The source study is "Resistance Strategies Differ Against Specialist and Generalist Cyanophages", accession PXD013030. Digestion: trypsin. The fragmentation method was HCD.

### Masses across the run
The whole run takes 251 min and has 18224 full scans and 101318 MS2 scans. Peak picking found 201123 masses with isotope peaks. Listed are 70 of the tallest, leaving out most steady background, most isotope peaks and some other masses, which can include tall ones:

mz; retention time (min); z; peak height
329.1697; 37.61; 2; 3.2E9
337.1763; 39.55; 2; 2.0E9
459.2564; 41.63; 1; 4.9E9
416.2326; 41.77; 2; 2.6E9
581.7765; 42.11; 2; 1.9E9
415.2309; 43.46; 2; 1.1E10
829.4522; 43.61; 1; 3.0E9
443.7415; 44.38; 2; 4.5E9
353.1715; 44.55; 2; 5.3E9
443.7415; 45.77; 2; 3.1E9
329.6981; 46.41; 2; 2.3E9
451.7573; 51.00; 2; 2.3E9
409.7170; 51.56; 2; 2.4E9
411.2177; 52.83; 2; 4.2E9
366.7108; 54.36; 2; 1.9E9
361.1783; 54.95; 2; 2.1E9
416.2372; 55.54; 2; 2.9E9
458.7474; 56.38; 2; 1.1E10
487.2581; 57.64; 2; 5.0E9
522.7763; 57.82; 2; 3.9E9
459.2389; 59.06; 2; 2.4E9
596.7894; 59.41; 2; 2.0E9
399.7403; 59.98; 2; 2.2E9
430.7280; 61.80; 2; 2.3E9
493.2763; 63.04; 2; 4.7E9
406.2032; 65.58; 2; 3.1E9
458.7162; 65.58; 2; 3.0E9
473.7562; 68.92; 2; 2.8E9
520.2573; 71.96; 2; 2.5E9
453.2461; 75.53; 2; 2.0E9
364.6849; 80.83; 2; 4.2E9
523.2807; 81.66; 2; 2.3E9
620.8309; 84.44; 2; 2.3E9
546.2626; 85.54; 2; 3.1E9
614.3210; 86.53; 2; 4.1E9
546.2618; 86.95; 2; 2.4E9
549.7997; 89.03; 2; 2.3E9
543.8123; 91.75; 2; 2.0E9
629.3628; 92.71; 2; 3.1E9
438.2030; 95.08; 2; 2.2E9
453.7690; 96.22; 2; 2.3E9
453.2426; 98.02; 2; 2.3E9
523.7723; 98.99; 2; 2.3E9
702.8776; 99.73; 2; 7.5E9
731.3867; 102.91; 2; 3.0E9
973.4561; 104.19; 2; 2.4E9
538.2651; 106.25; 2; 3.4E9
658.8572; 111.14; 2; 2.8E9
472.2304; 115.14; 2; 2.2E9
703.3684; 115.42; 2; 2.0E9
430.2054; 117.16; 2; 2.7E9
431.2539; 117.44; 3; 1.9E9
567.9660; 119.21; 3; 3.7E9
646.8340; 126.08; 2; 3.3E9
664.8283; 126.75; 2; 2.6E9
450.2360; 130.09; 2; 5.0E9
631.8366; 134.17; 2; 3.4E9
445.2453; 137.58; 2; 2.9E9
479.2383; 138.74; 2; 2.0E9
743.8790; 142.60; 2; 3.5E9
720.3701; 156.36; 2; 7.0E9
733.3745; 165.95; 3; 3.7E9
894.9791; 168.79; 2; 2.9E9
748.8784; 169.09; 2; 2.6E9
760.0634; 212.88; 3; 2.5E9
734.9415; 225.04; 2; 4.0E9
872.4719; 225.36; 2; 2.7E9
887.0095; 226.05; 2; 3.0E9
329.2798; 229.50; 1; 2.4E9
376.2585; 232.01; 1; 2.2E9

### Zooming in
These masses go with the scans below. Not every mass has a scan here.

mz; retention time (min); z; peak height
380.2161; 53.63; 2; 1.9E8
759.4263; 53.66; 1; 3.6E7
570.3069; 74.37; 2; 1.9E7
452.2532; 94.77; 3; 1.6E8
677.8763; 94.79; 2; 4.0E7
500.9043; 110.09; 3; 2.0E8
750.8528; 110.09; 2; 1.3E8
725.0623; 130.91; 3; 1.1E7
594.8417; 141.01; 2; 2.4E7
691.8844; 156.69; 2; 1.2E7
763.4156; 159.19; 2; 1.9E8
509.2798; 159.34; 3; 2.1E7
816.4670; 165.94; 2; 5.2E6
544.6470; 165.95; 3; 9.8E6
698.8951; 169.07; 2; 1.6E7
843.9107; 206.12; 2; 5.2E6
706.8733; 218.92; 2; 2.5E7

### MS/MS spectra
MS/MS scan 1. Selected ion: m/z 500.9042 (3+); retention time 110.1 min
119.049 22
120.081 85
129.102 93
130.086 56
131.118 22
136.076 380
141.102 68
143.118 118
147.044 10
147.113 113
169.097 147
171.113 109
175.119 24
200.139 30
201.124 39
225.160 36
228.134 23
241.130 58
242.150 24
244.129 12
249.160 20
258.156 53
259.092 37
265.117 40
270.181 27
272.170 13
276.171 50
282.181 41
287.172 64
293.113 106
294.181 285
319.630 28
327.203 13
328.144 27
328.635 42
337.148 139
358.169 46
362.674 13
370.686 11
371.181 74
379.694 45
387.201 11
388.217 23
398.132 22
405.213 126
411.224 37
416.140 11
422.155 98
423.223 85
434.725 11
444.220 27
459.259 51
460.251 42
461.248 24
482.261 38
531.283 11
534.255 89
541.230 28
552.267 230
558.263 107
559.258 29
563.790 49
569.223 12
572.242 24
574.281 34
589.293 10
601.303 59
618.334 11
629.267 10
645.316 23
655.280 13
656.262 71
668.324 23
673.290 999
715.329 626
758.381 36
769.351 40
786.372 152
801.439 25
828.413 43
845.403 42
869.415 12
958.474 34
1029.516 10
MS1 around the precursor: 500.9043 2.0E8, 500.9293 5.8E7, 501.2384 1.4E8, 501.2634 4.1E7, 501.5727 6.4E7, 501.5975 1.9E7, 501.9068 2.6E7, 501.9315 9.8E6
Possible peptides:
* TREGNDLYEEFK: confident
Fragment ions: 120.08: immonium F, 129.10: y1-H2O, 130.09: y1-NH3, 136.08: immonium Y, 147.11: y1, 241.13: b2-NH3, 258.16: b2, 259.09: int EE, 265.12: int YE-CO, 276.17: y2-H2O, 293.11: int YE, 294.18: y2, 328.14: b6-H2O^2, 328.64: b6-NH3^2, 337.15: b6^2, 358.17: y5^2, 387.20: b3, 405.21: y3-H2O, 416.14: int EGND, 422.16: int YEE, 423.22: y3, 444.22: b4, 534.26: y4-H2O, 552.27: y4, 558.26: b5, 569.22: int YEEF, 655.28: b6-H2O, 656.26: b6-NH3, 673.29: b6, 715.33: y5, 758.38: a7, 769.35: b7-NH3, 786.37: b7, 828.41: y6

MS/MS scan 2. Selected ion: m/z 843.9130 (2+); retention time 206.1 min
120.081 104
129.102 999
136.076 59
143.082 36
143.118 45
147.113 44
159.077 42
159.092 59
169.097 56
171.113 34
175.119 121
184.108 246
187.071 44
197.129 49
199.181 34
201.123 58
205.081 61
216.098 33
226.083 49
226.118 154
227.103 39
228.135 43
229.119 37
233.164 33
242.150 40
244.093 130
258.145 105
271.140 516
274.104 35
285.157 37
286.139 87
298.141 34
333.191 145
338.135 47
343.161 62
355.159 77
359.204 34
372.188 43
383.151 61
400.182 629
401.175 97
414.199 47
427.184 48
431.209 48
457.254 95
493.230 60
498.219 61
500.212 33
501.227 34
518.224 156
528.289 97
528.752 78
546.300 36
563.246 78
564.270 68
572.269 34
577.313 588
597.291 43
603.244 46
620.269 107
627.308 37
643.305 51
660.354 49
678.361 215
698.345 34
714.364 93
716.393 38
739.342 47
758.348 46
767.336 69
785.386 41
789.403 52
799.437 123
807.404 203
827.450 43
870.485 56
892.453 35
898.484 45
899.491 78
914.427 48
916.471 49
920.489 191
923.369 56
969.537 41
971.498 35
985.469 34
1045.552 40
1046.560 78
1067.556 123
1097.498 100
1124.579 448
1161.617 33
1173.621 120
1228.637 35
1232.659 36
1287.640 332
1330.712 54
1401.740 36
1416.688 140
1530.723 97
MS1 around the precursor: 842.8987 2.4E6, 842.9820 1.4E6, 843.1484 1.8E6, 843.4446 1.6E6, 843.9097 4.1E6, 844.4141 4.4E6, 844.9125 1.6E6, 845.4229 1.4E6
Possible peptides:
* [Carbamidomethyl]-VNEYGFIETPFWK: fairly confident
Fragment ions: 120.08: immonium F, 129.10: a1, 136.08: immonium Y, 147.11: y1, 159.09: immonium W, 216.10: int NE-CO, 226.08: int NE-H2O, 244.09: int NE, 271.14: b2, 333.19: y2, 372.19: a3, 400.18: b3, 431.21: int PFW, 563.25: b4, 577.31: y4, 603.24: b5-NH3, 620.27: b5, 660.35: y5-H2O, 678.36: y5, 739.34: a6, 767.34: b6, 807.40: y6, 920.49: y7, 1067.56: y8, 1124.58: y9, 1287.64: y10, 1416.69: y11, 1530.72: y12

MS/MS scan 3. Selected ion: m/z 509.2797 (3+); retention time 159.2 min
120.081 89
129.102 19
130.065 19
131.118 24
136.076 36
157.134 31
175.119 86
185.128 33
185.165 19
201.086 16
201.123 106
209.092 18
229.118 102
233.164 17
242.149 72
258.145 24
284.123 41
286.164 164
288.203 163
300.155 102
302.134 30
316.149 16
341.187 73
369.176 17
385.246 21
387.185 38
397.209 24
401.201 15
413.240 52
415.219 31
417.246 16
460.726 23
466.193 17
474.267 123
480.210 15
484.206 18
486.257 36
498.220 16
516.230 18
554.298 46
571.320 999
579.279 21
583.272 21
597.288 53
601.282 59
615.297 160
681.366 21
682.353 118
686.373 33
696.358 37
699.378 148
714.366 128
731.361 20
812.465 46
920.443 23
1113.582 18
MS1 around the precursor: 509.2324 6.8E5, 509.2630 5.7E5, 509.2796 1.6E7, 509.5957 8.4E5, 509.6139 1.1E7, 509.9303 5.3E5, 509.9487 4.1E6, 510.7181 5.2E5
Possible peptides:
* VE[Methyl]GLSDVLQPGEIR: tentative
* VEGLSD[Methyl]VLQPGEIR: doubtful
Fragment ions, assuming the first: 175.12: y1, 201.09: int E[Methyl]G, 201.12: int LS, 242.15: int LQ, 258.15: int GLS, 284.12: int PGE, 286.16: y5^2, 288.20: y2, 300.16: b3, 302.13: int SDV, 316.15: int LSD, 341.19: y6-H2O^2, 385.25: a4, 397.21: int PGEI, 401.20: int E[Methyl]GLS, 413.24: b4, 415.22: int LSDV, 417.25: y3, 474.27: y4, 554.30: y5-NH3, 571.32: y5, 597.29: b6-H2O, 615.30: b6, 681.37: y6-H2O, 682.35: y6-NH3, 686.37: a7, 696.36: b7-H2O, 699.38: y6, 714.37: b7, 812.47: y7, 1113.58: y10

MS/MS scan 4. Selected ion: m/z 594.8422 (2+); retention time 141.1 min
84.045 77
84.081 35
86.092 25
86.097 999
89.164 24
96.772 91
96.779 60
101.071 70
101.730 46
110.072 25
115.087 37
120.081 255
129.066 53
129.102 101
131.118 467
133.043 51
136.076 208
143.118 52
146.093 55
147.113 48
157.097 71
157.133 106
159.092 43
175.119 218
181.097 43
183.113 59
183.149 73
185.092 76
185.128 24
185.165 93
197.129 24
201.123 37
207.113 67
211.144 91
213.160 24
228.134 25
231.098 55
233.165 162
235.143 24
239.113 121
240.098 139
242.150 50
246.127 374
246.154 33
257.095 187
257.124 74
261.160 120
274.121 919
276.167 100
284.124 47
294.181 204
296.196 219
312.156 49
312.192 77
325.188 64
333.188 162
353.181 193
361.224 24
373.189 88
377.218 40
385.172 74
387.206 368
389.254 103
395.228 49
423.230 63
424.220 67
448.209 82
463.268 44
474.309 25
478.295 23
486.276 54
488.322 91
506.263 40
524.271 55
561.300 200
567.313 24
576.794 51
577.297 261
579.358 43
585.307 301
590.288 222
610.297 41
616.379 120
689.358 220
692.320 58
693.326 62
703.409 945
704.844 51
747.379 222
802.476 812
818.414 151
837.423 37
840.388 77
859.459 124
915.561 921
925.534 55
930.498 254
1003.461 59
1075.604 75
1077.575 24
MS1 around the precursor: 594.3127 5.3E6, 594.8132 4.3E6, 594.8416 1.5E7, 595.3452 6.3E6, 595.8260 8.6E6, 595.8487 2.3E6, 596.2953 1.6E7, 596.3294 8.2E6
Possible peptides: no reliable match

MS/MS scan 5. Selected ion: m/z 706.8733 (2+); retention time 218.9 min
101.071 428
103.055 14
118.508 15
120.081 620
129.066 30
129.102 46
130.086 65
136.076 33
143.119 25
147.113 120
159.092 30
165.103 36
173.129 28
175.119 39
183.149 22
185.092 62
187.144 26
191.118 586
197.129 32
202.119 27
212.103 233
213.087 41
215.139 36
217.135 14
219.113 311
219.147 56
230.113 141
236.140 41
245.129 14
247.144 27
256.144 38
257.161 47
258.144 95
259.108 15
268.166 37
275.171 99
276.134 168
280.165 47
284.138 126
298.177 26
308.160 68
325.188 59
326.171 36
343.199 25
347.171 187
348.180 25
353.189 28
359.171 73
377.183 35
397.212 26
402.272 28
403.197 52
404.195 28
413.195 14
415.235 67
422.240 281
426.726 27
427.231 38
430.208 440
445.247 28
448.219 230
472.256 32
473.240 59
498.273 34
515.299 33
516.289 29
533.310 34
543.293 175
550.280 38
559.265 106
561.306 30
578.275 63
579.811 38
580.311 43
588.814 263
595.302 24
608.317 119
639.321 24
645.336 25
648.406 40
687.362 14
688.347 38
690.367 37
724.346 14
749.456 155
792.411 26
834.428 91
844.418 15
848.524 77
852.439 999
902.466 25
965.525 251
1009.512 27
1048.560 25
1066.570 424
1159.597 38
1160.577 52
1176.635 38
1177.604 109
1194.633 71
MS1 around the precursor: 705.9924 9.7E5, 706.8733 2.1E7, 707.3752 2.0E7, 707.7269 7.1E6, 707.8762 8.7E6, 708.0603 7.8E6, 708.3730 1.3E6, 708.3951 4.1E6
Possible peptides:
* AFQTIFPWFQK: confident
Fragment ions: 101.07: immonium Q, 120.08: immonium F, 129.10: y1-H2O, 130.09: y1-NH3, 147.11: y1, 159.09: immonium W, 187.14: int TI-CO, 191.12: a2, 197.13: int TI-H2O, 202.12: int QT-CO, 212.10: int QT-H2O, 215.14: int TI, 217.14: int FP-CO, 219.11: b2, 230.11: int QT, 245.13: int FP, 256.14: int PW-CO, 257.16: y2-H2O, 258.14: y2-NH3, 275.17: y2, 276.13: int FQ, 284.14: int PW, 325.19: int QTI-H2O, 343.20: int QTI, 347.17: b3, 353.19: y5^2, 359.17: int FQT-H2O, 377.18: int FQT, 422.24: y3, 426.73: y6^2, 430.21: b4-H2O, 448.22: b4, 533.31: a5, 543.29: b5-H2O, 559.27: int PWFQ, 561.31: b5, 578.28: int FPWF, 588.81: y9-H2O^2, 608.32: y4, 688.35: y5-NH3, 690.37: b6-H2O, 852.44: y6, 965.53: y7, 1048.56: y8-H2O, 1066.57: y8, 1177.60: y9-NH3, 1194.63: y9

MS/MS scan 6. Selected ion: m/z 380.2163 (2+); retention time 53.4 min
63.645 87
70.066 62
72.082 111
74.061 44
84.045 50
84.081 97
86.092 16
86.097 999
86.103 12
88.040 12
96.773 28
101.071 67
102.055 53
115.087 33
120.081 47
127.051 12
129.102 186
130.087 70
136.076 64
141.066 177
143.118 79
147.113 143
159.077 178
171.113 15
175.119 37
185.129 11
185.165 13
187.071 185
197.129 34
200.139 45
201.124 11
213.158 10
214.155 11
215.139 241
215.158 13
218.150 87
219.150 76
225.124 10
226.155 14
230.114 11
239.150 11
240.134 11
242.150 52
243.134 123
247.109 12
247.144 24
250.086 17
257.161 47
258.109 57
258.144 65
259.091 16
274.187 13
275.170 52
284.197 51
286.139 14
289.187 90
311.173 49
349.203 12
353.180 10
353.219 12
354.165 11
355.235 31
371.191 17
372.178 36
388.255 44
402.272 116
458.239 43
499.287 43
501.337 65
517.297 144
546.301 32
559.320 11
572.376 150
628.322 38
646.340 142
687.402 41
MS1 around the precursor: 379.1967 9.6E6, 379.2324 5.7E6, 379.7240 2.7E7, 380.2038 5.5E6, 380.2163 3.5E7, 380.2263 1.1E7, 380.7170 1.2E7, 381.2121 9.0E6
Possible peptides:
* LEEIGAK: confident
Fragment ions: 84.05: immonium E-H2O, 84.08: immonium K-NH3, 86.10: immonium L/I, 102.06: immonium E, 129.10: y1-H2O, 130.09: y1-NH3, 143.12: int IG-CO, 147.11: y1, 171.11: int IG, 200.14: y2-H2O, 201.12: y2-NH3, 215.14: a2, 218.15: y2, 225.12: b2-H2O, 242.15: int IGA, 243.13: b2, 257.16: y3-H2O, 258.14: y3-NH3, 259.09: int EE, 275.17: y3, 354.17: b3-H2O, 371.19: int EIGA, 372.18: b3, 388.26: y4, 499.29: y5-H2O, 517.30: y5, 646.34: y6

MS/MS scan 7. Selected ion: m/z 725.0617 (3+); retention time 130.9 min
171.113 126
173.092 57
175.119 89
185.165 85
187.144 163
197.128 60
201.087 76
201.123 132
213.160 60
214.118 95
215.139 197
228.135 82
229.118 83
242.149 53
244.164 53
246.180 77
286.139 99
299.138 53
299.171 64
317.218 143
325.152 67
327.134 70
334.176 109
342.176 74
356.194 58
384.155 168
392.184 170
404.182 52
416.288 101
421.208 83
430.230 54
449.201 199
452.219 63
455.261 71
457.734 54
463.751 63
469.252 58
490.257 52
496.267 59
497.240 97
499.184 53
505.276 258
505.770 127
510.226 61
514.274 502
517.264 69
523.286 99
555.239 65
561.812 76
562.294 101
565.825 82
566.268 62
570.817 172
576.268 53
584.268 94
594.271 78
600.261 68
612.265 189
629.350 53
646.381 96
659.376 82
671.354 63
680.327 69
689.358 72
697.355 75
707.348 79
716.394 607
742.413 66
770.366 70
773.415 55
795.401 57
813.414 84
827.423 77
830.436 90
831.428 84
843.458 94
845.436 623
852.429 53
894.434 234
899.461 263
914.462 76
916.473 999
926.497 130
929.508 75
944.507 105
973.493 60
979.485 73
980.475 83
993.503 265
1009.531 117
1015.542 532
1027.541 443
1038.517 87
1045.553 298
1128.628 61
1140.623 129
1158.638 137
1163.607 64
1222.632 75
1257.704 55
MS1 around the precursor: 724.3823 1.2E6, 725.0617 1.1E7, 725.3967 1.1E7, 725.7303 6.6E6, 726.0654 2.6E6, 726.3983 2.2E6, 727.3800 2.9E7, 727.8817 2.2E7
Possible peptides:
* ITINK[Carbamidomethyl]DTTTIVAEGNEVAVK: doubtful
* ITINKD[Carbamidomethyl]TTTIVAEGNEVAVK: doubtful
Fragment ions, assuming the first: 171.11: int VA, 173.09: int AE-CO, 185.17: int IV-CO, 187.14: a2, 197.13: b2-H2O, 201.09: int AE, 201.12: int EV-CO, 213.16: int IV, 215.14: b2, 228.14: int IN, 229.12: int EV, 246.18: y2, 317.22: y3, 416.29: y4, 463.75: b8-H2O^2, 514.27: b9-H2O^2, 523.29: b9^2, 570.82: b10-H2O^2, 629.35: b11^2, 659.38: y6, 716.39: y7, 742.41: b6, 827.42: y8-H2O, 843.46: b7, 845.44: y8, 916.47: y9, 926.50: b8-H2O, 944.51: b8, 1015.54: y10, 1027.54: b9-H2O, 1045.55: b9, 1128.63: y11, 1140.62: b10-H2O, 1158.64: b10, 1257.70: b11

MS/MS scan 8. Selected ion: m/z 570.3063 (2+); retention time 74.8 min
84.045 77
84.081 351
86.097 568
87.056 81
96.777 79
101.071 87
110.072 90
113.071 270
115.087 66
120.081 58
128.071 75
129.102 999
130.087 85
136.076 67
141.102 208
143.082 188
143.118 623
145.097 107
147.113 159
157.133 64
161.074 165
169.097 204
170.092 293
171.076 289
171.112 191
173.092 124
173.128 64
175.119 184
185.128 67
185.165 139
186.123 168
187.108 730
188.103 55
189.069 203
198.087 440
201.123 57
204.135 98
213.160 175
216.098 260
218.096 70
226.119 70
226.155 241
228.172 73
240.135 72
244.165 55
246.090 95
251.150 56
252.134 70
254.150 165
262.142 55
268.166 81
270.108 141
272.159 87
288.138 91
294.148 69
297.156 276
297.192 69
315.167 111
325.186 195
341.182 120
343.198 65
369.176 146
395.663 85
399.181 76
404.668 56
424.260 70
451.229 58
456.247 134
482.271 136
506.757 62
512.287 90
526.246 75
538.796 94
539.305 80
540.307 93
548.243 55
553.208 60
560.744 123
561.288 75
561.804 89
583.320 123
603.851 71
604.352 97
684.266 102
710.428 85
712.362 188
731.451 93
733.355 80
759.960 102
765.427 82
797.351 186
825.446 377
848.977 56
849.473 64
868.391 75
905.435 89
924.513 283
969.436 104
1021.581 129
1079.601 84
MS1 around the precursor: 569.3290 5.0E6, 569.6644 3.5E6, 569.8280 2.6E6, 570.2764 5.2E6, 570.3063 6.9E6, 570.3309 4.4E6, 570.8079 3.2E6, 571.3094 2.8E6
Possible peptides:
* [Carbamidomethyl]-GTVIEAHLDK: leaning
Fragment ions: 84.05: immonium E-H2O, 84.08: immonium K-NH3, 86.10: immonium L/I, 87.06: a1, 110.07: immonium H, 129.10: y1-H2O, 130.09: y1-NH3, 147.11: y1, 188.10: a2, 198.09: b2-H2O, 216.10: b2, 262.14: y2, 297.16: b3-H2O, 315.17: b3, 451.23: int IEAH, 512.29: y4, 583.32: y5, 712.36: y6, 825.45: y7, 924.51: y8

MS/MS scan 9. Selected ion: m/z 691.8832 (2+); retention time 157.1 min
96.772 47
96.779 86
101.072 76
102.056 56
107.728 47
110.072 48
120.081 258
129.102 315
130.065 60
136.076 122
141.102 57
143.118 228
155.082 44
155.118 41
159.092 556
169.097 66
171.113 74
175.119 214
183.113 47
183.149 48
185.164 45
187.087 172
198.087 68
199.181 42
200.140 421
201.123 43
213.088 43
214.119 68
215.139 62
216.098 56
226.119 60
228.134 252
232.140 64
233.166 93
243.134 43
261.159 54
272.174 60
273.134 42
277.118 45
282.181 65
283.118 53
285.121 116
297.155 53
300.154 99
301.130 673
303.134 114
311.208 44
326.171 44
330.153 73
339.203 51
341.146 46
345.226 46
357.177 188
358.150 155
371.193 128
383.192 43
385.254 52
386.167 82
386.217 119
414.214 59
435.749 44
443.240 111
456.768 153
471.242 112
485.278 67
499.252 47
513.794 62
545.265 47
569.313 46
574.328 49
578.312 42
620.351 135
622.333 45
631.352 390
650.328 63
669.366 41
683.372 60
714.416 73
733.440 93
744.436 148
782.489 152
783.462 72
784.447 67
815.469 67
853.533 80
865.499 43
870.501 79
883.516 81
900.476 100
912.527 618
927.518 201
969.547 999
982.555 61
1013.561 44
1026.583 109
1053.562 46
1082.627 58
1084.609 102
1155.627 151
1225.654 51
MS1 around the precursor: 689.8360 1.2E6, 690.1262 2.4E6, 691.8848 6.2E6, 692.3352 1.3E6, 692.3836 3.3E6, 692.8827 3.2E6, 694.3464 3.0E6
Possible peptides:
* [Carbamidomethyl]-GIEVGHIFQLGR: tentative
Fragment ions: 101.07: immonium Q, 102.06: immonium E, 110.07: immonium H, 120.08: immonium F, 175.12: y1, 200.14: a2, 228.13: b2, 232.14: y2, 345.23: y3, 357.18: b3, 435.75: y7^2, 513.79: y9^2, 569.31: y10-H2O^2, 578.31: y10^2, 620.35: y5, 622.33: a6, 650.33: b6, 683.37: precursor-NH3^2, 733.44: y6, 870.50: y7, 927.52: y8, 1026.58: y9, 1155.63: y10

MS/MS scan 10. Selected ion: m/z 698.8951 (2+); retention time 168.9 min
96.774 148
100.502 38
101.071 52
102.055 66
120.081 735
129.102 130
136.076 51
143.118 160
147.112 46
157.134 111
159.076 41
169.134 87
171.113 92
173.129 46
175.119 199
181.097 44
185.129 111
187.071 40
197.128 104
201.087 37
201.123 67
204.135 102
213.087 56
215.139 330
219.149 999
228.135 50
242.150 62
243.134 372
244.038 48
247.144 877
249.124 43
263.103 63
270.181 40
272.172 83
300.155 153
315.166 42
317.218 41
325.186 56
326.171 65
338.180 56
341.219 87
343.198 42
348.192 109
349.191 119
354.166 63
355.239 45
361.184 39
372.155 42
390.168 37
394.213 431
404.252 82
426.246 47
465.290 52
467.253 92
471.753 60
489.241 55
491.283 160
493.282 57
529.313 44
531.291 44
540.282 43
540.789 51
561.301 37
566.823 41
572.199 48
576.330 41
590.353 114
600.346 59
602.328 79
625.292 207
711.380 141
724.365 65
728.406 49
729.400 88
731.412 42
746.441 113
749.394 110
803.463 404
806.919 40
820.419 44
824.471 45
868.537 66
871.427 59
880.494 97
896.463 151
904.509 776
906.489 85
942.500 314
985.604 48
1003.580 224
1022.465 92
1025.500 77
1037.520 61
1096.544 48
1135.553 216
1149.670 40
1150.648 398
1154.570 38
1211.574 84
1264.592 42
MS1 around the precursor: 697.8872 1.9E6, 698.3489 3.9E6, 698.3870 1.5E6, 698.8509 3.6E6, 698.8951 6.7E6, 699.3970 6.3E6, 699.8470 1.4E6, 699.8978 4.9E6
Possible peptides:
* FVFVTGGVVSSIGK: confident
Fragment ions: 120.08: immonium F, 129.10: y1-H2O, 143.12: int IG-CO, 147.11: y1, 159.08: int TG, 171.11: int IG, 173.13: int VT-CO, 201.12: int VT, 204.14: y2, 219.15: a2, 247.14: b2, 315.17: int VTGG, 317.22: y3, 343.20: int GVVS, 348.19: int FVT, 394.21: b3, 404.25: y4, 465.29: a4, 491.28: y5, 493.28: b4, 566.82: y12-H2O^2, 590.35: y6, 746.44: y8, 803.46: y9, 904.51: y10, 1003.58: y11, 1150.65: y12

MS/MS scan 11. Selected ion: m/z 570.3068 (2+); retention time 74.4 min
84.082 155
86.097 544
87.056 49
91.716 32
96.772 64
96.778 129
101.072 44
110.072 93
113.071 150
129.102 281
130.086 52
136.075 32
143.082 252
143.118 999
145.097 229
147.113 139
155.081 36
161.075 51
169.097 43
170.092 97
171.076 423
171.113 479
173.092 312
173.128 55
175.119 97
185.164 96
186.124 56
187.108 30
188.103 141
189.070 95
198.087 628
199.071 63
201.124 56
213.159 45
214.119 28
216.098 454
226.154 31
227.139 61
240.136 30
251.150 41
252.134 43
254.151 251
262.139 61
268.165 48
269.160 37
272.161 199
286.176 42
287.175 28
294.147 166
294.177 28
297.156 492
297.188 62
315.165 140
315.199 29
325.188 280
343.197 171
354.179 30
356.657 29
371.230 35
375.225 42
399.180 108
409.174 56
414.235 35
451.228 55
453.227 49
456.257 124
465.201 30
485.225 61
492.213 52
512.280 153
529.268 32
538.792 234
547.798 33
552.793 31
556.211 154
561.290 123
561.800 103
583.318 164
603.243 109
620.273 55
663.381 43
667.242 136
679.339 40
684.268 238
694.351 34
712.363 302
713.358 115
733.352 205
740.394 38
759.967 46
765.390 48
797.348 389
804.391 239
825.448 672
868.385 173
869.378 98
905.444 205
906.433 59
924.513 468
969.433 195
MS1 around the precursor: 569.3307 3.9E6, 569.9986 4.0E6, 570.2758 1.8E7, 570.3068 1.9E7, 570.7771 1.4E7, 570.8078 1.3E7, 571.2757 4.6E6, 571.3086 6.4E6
Possible peptides:
* [Carbamidomethyl]-GTVIEAHLDK: tentative
Fragment ions: 84.08: immonium K-NH3, 86.10: immonium L/I, 87.06: a1, 110.07: immonium H, 129.10: y1-H2O, 130.09: y1-NH3, 147.11: y1, 188.10: a2, 198.09: b2-H2O, 216.10: b2, 262.14: y2, 287.18: a3, 297.16: b3-H2O, 315.17: b3, 375.23: y3, 451.23: int IEAH, 512.28: y4, 561.80: precursor-NH3^2, 583.32: y5, 694.35: y6-H2O, 712.36: y6, 765.39: b7, 825.45: y7, 924.51: y8

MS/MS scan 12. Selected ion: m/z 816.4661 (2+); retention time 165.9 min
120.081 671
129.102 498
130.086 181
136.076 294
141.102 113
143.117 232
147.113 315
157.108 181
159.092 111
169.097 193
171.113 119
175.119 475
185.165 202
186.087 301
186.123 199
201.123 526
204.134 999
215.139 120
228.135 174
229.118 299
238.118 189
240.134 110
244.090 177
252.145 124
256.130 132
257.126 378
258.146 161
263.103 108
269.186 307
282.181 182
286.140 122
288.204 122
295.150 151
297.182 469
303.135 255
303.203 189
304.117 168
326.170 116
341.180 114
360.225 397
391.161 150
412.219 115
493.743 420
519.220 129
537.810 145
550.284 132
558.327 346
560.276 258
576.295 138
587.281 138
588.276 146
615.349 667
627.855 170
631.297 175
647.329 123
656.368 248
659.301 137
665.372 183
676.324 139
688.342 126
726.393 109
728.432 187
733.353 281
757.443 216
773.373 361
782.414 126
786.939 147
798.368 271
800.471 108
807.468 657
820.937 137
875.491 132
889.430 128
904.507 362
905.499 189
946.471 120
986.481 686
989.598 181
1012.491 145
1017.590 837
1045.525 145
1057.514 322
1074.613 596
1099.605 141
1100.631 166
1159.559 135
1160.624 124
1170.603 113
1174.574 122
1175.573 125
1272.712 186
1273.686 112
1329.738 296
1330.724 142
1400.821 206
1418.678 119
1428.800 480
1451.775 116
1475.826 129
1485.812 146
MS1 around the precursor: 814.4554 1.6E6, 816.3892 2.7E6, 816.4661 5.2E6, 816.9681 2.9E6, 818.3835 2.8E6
Possible peptides:
* RPVGSFLFLGPTGVGK: confident
Fragment ions: 120.08: immonium F, 129.10: y1-H2O, 130.09: y1-NH3, 147.11: y1, 186.12: y2-H2O, 204.13: y2, 238.12: int GPT-H2O, 240.13: int TGV-H2O, 256.13: int GPT, 258.15: int TGV, 303.20: y3, 341.18: int PVGS, 360.23: y4, 412.22: int PTGVG, 537.81: b10^2, 558.33: y6, 615.35: y7, 627.86: b12-H2O^2, 656.37: b13-H2O^2, 665.37: b13^2, 728.43: y8, 757.44: b7, 807.47: precursor-H2O^2, 875.49: y9, 904.51: b8, 989.60: a9, 1017.59: b9, 1074.61: b10, 1272.71: b12, 1329.74: b13, 1428.80: b14, 1475.83: y15, 1485.81: b15

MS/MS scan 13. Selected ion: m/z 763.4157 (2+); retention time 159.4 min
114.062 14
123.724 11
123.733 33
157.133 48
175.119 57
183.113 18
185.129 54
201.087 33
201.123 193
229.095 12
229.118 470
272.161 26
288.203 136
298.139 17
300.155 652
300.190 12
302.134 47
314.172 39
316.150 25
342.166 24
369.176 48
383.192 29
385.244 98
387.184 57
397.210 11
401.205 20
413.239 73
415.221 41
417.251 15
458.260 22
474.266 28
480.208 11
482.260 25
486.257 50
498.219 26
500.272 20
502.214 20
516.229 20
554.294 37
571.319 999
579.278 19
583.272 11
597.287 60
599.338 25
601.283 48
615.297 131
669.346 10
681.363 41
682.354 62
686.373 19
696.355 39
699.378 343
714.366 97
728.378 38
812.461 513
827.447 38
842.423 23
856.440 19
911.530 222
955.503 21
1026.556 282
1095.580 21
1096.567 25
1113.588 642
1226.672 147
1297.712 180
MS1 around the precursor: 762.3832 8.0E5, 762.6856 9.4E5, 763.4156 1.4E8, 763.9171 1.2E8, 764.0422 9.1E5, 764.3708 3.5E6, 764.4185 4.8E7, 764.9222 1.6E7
Possible peptides: unidentified

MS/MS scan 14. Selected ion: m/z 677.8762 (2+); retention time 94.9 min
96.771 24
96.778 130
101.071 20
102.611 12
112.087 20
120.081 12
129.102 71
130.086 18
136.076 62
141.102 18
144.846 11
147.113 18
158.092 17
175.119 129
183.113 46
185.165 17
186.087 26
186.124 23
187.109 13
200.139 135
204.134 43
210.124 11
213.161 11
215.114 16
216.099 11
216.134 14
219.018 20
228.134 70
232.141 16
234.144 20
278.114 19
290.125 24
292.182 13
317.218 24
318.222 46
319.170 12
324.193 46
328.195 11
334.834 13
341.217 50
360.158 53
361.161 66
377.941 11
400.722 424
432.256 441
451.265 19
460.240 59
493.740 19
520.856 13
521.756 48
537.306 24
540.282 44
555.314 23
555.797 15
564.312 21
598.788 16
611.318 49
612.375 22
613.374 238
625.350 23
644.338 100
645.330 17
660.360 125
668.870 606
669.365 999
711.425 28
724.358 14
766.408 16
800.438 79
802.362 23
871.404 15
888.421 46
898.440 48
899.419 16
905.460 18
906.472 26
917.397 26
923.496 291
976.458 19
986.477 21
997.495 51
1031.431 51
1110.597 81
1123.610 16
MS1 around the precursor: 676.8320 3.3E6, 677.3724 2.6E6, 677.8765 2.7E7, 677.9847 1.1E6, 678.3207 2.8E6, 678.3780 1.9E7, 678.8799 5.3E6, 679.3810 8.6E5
Possible peptides:
* QVLVDRPDLSGR: confident
Fragment ions: 101.07: a1, 112.09: immonium R-NH3, 158.09: y1-NH3, 175.12: y1, 185.17: int VL-CO, 200.14: a2, 210.12: b2-H2O, 213.16: int VL, 215.11: y2-NH3, 228.13: b2, 232.14: y2, 319.17: y3, 324.19: b3-NH3, 341.22: b3, 400.72: y7^2, 432.26: y4, 537.31: b5-H2O, 555.31: b5, 555.80: y10-NH3^2, 564.31: y10^2, 644.34: y6, 668.87: precursor-H2O^2, 669.37: precursor-NH3^2, 800.44: y7, 898.44: y8-NH3, 906.47: b8-NH3, 923.50: b8, 997.50: y9-NH3, 1110.60: y10-NH3, 1123.61: b10

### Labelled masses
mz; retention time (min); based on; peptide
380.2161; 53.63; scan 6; LEEIGAK
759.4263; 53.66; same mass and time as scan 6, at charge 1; LEEIGAK
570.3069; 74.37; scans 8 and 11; [Carbamidomethyl]-GTVIEAHLDK (uncertain)
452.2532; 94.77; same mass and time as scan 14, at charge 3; QVLVDRPDLSGR
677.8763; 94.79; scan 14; QVLVDRPDLSGR
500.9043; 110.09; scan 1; TREGNDLYEEFK
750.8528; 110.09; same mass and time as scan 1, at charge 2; TREGNDLYEEFK
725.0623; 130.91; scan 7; ITINK[Carbamidomethyl]DTTTIVAEGNEVAVK (only a guess)
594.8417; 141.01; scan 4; unlabelled
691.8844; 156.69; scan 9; [Carbamidomethyl]-GIEVGHIFQLGR (uncertain)
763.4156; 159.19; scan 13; unlabelled
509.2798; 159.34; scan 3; VE[Methyl]GLSDVLQPGEIR (only a guess)
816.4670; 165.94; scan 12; RPVGSFLFLGPTGVGK
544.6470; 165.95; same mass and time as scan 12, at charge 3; RPVGSFLFLGPTGVGK
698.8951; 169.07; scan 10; FVFVTGGVVSSIGK
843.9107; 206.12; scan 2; [Carbamidomethyl]-VNEYGFIETPFWK
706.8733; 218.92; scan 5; AFQTIFPWFQK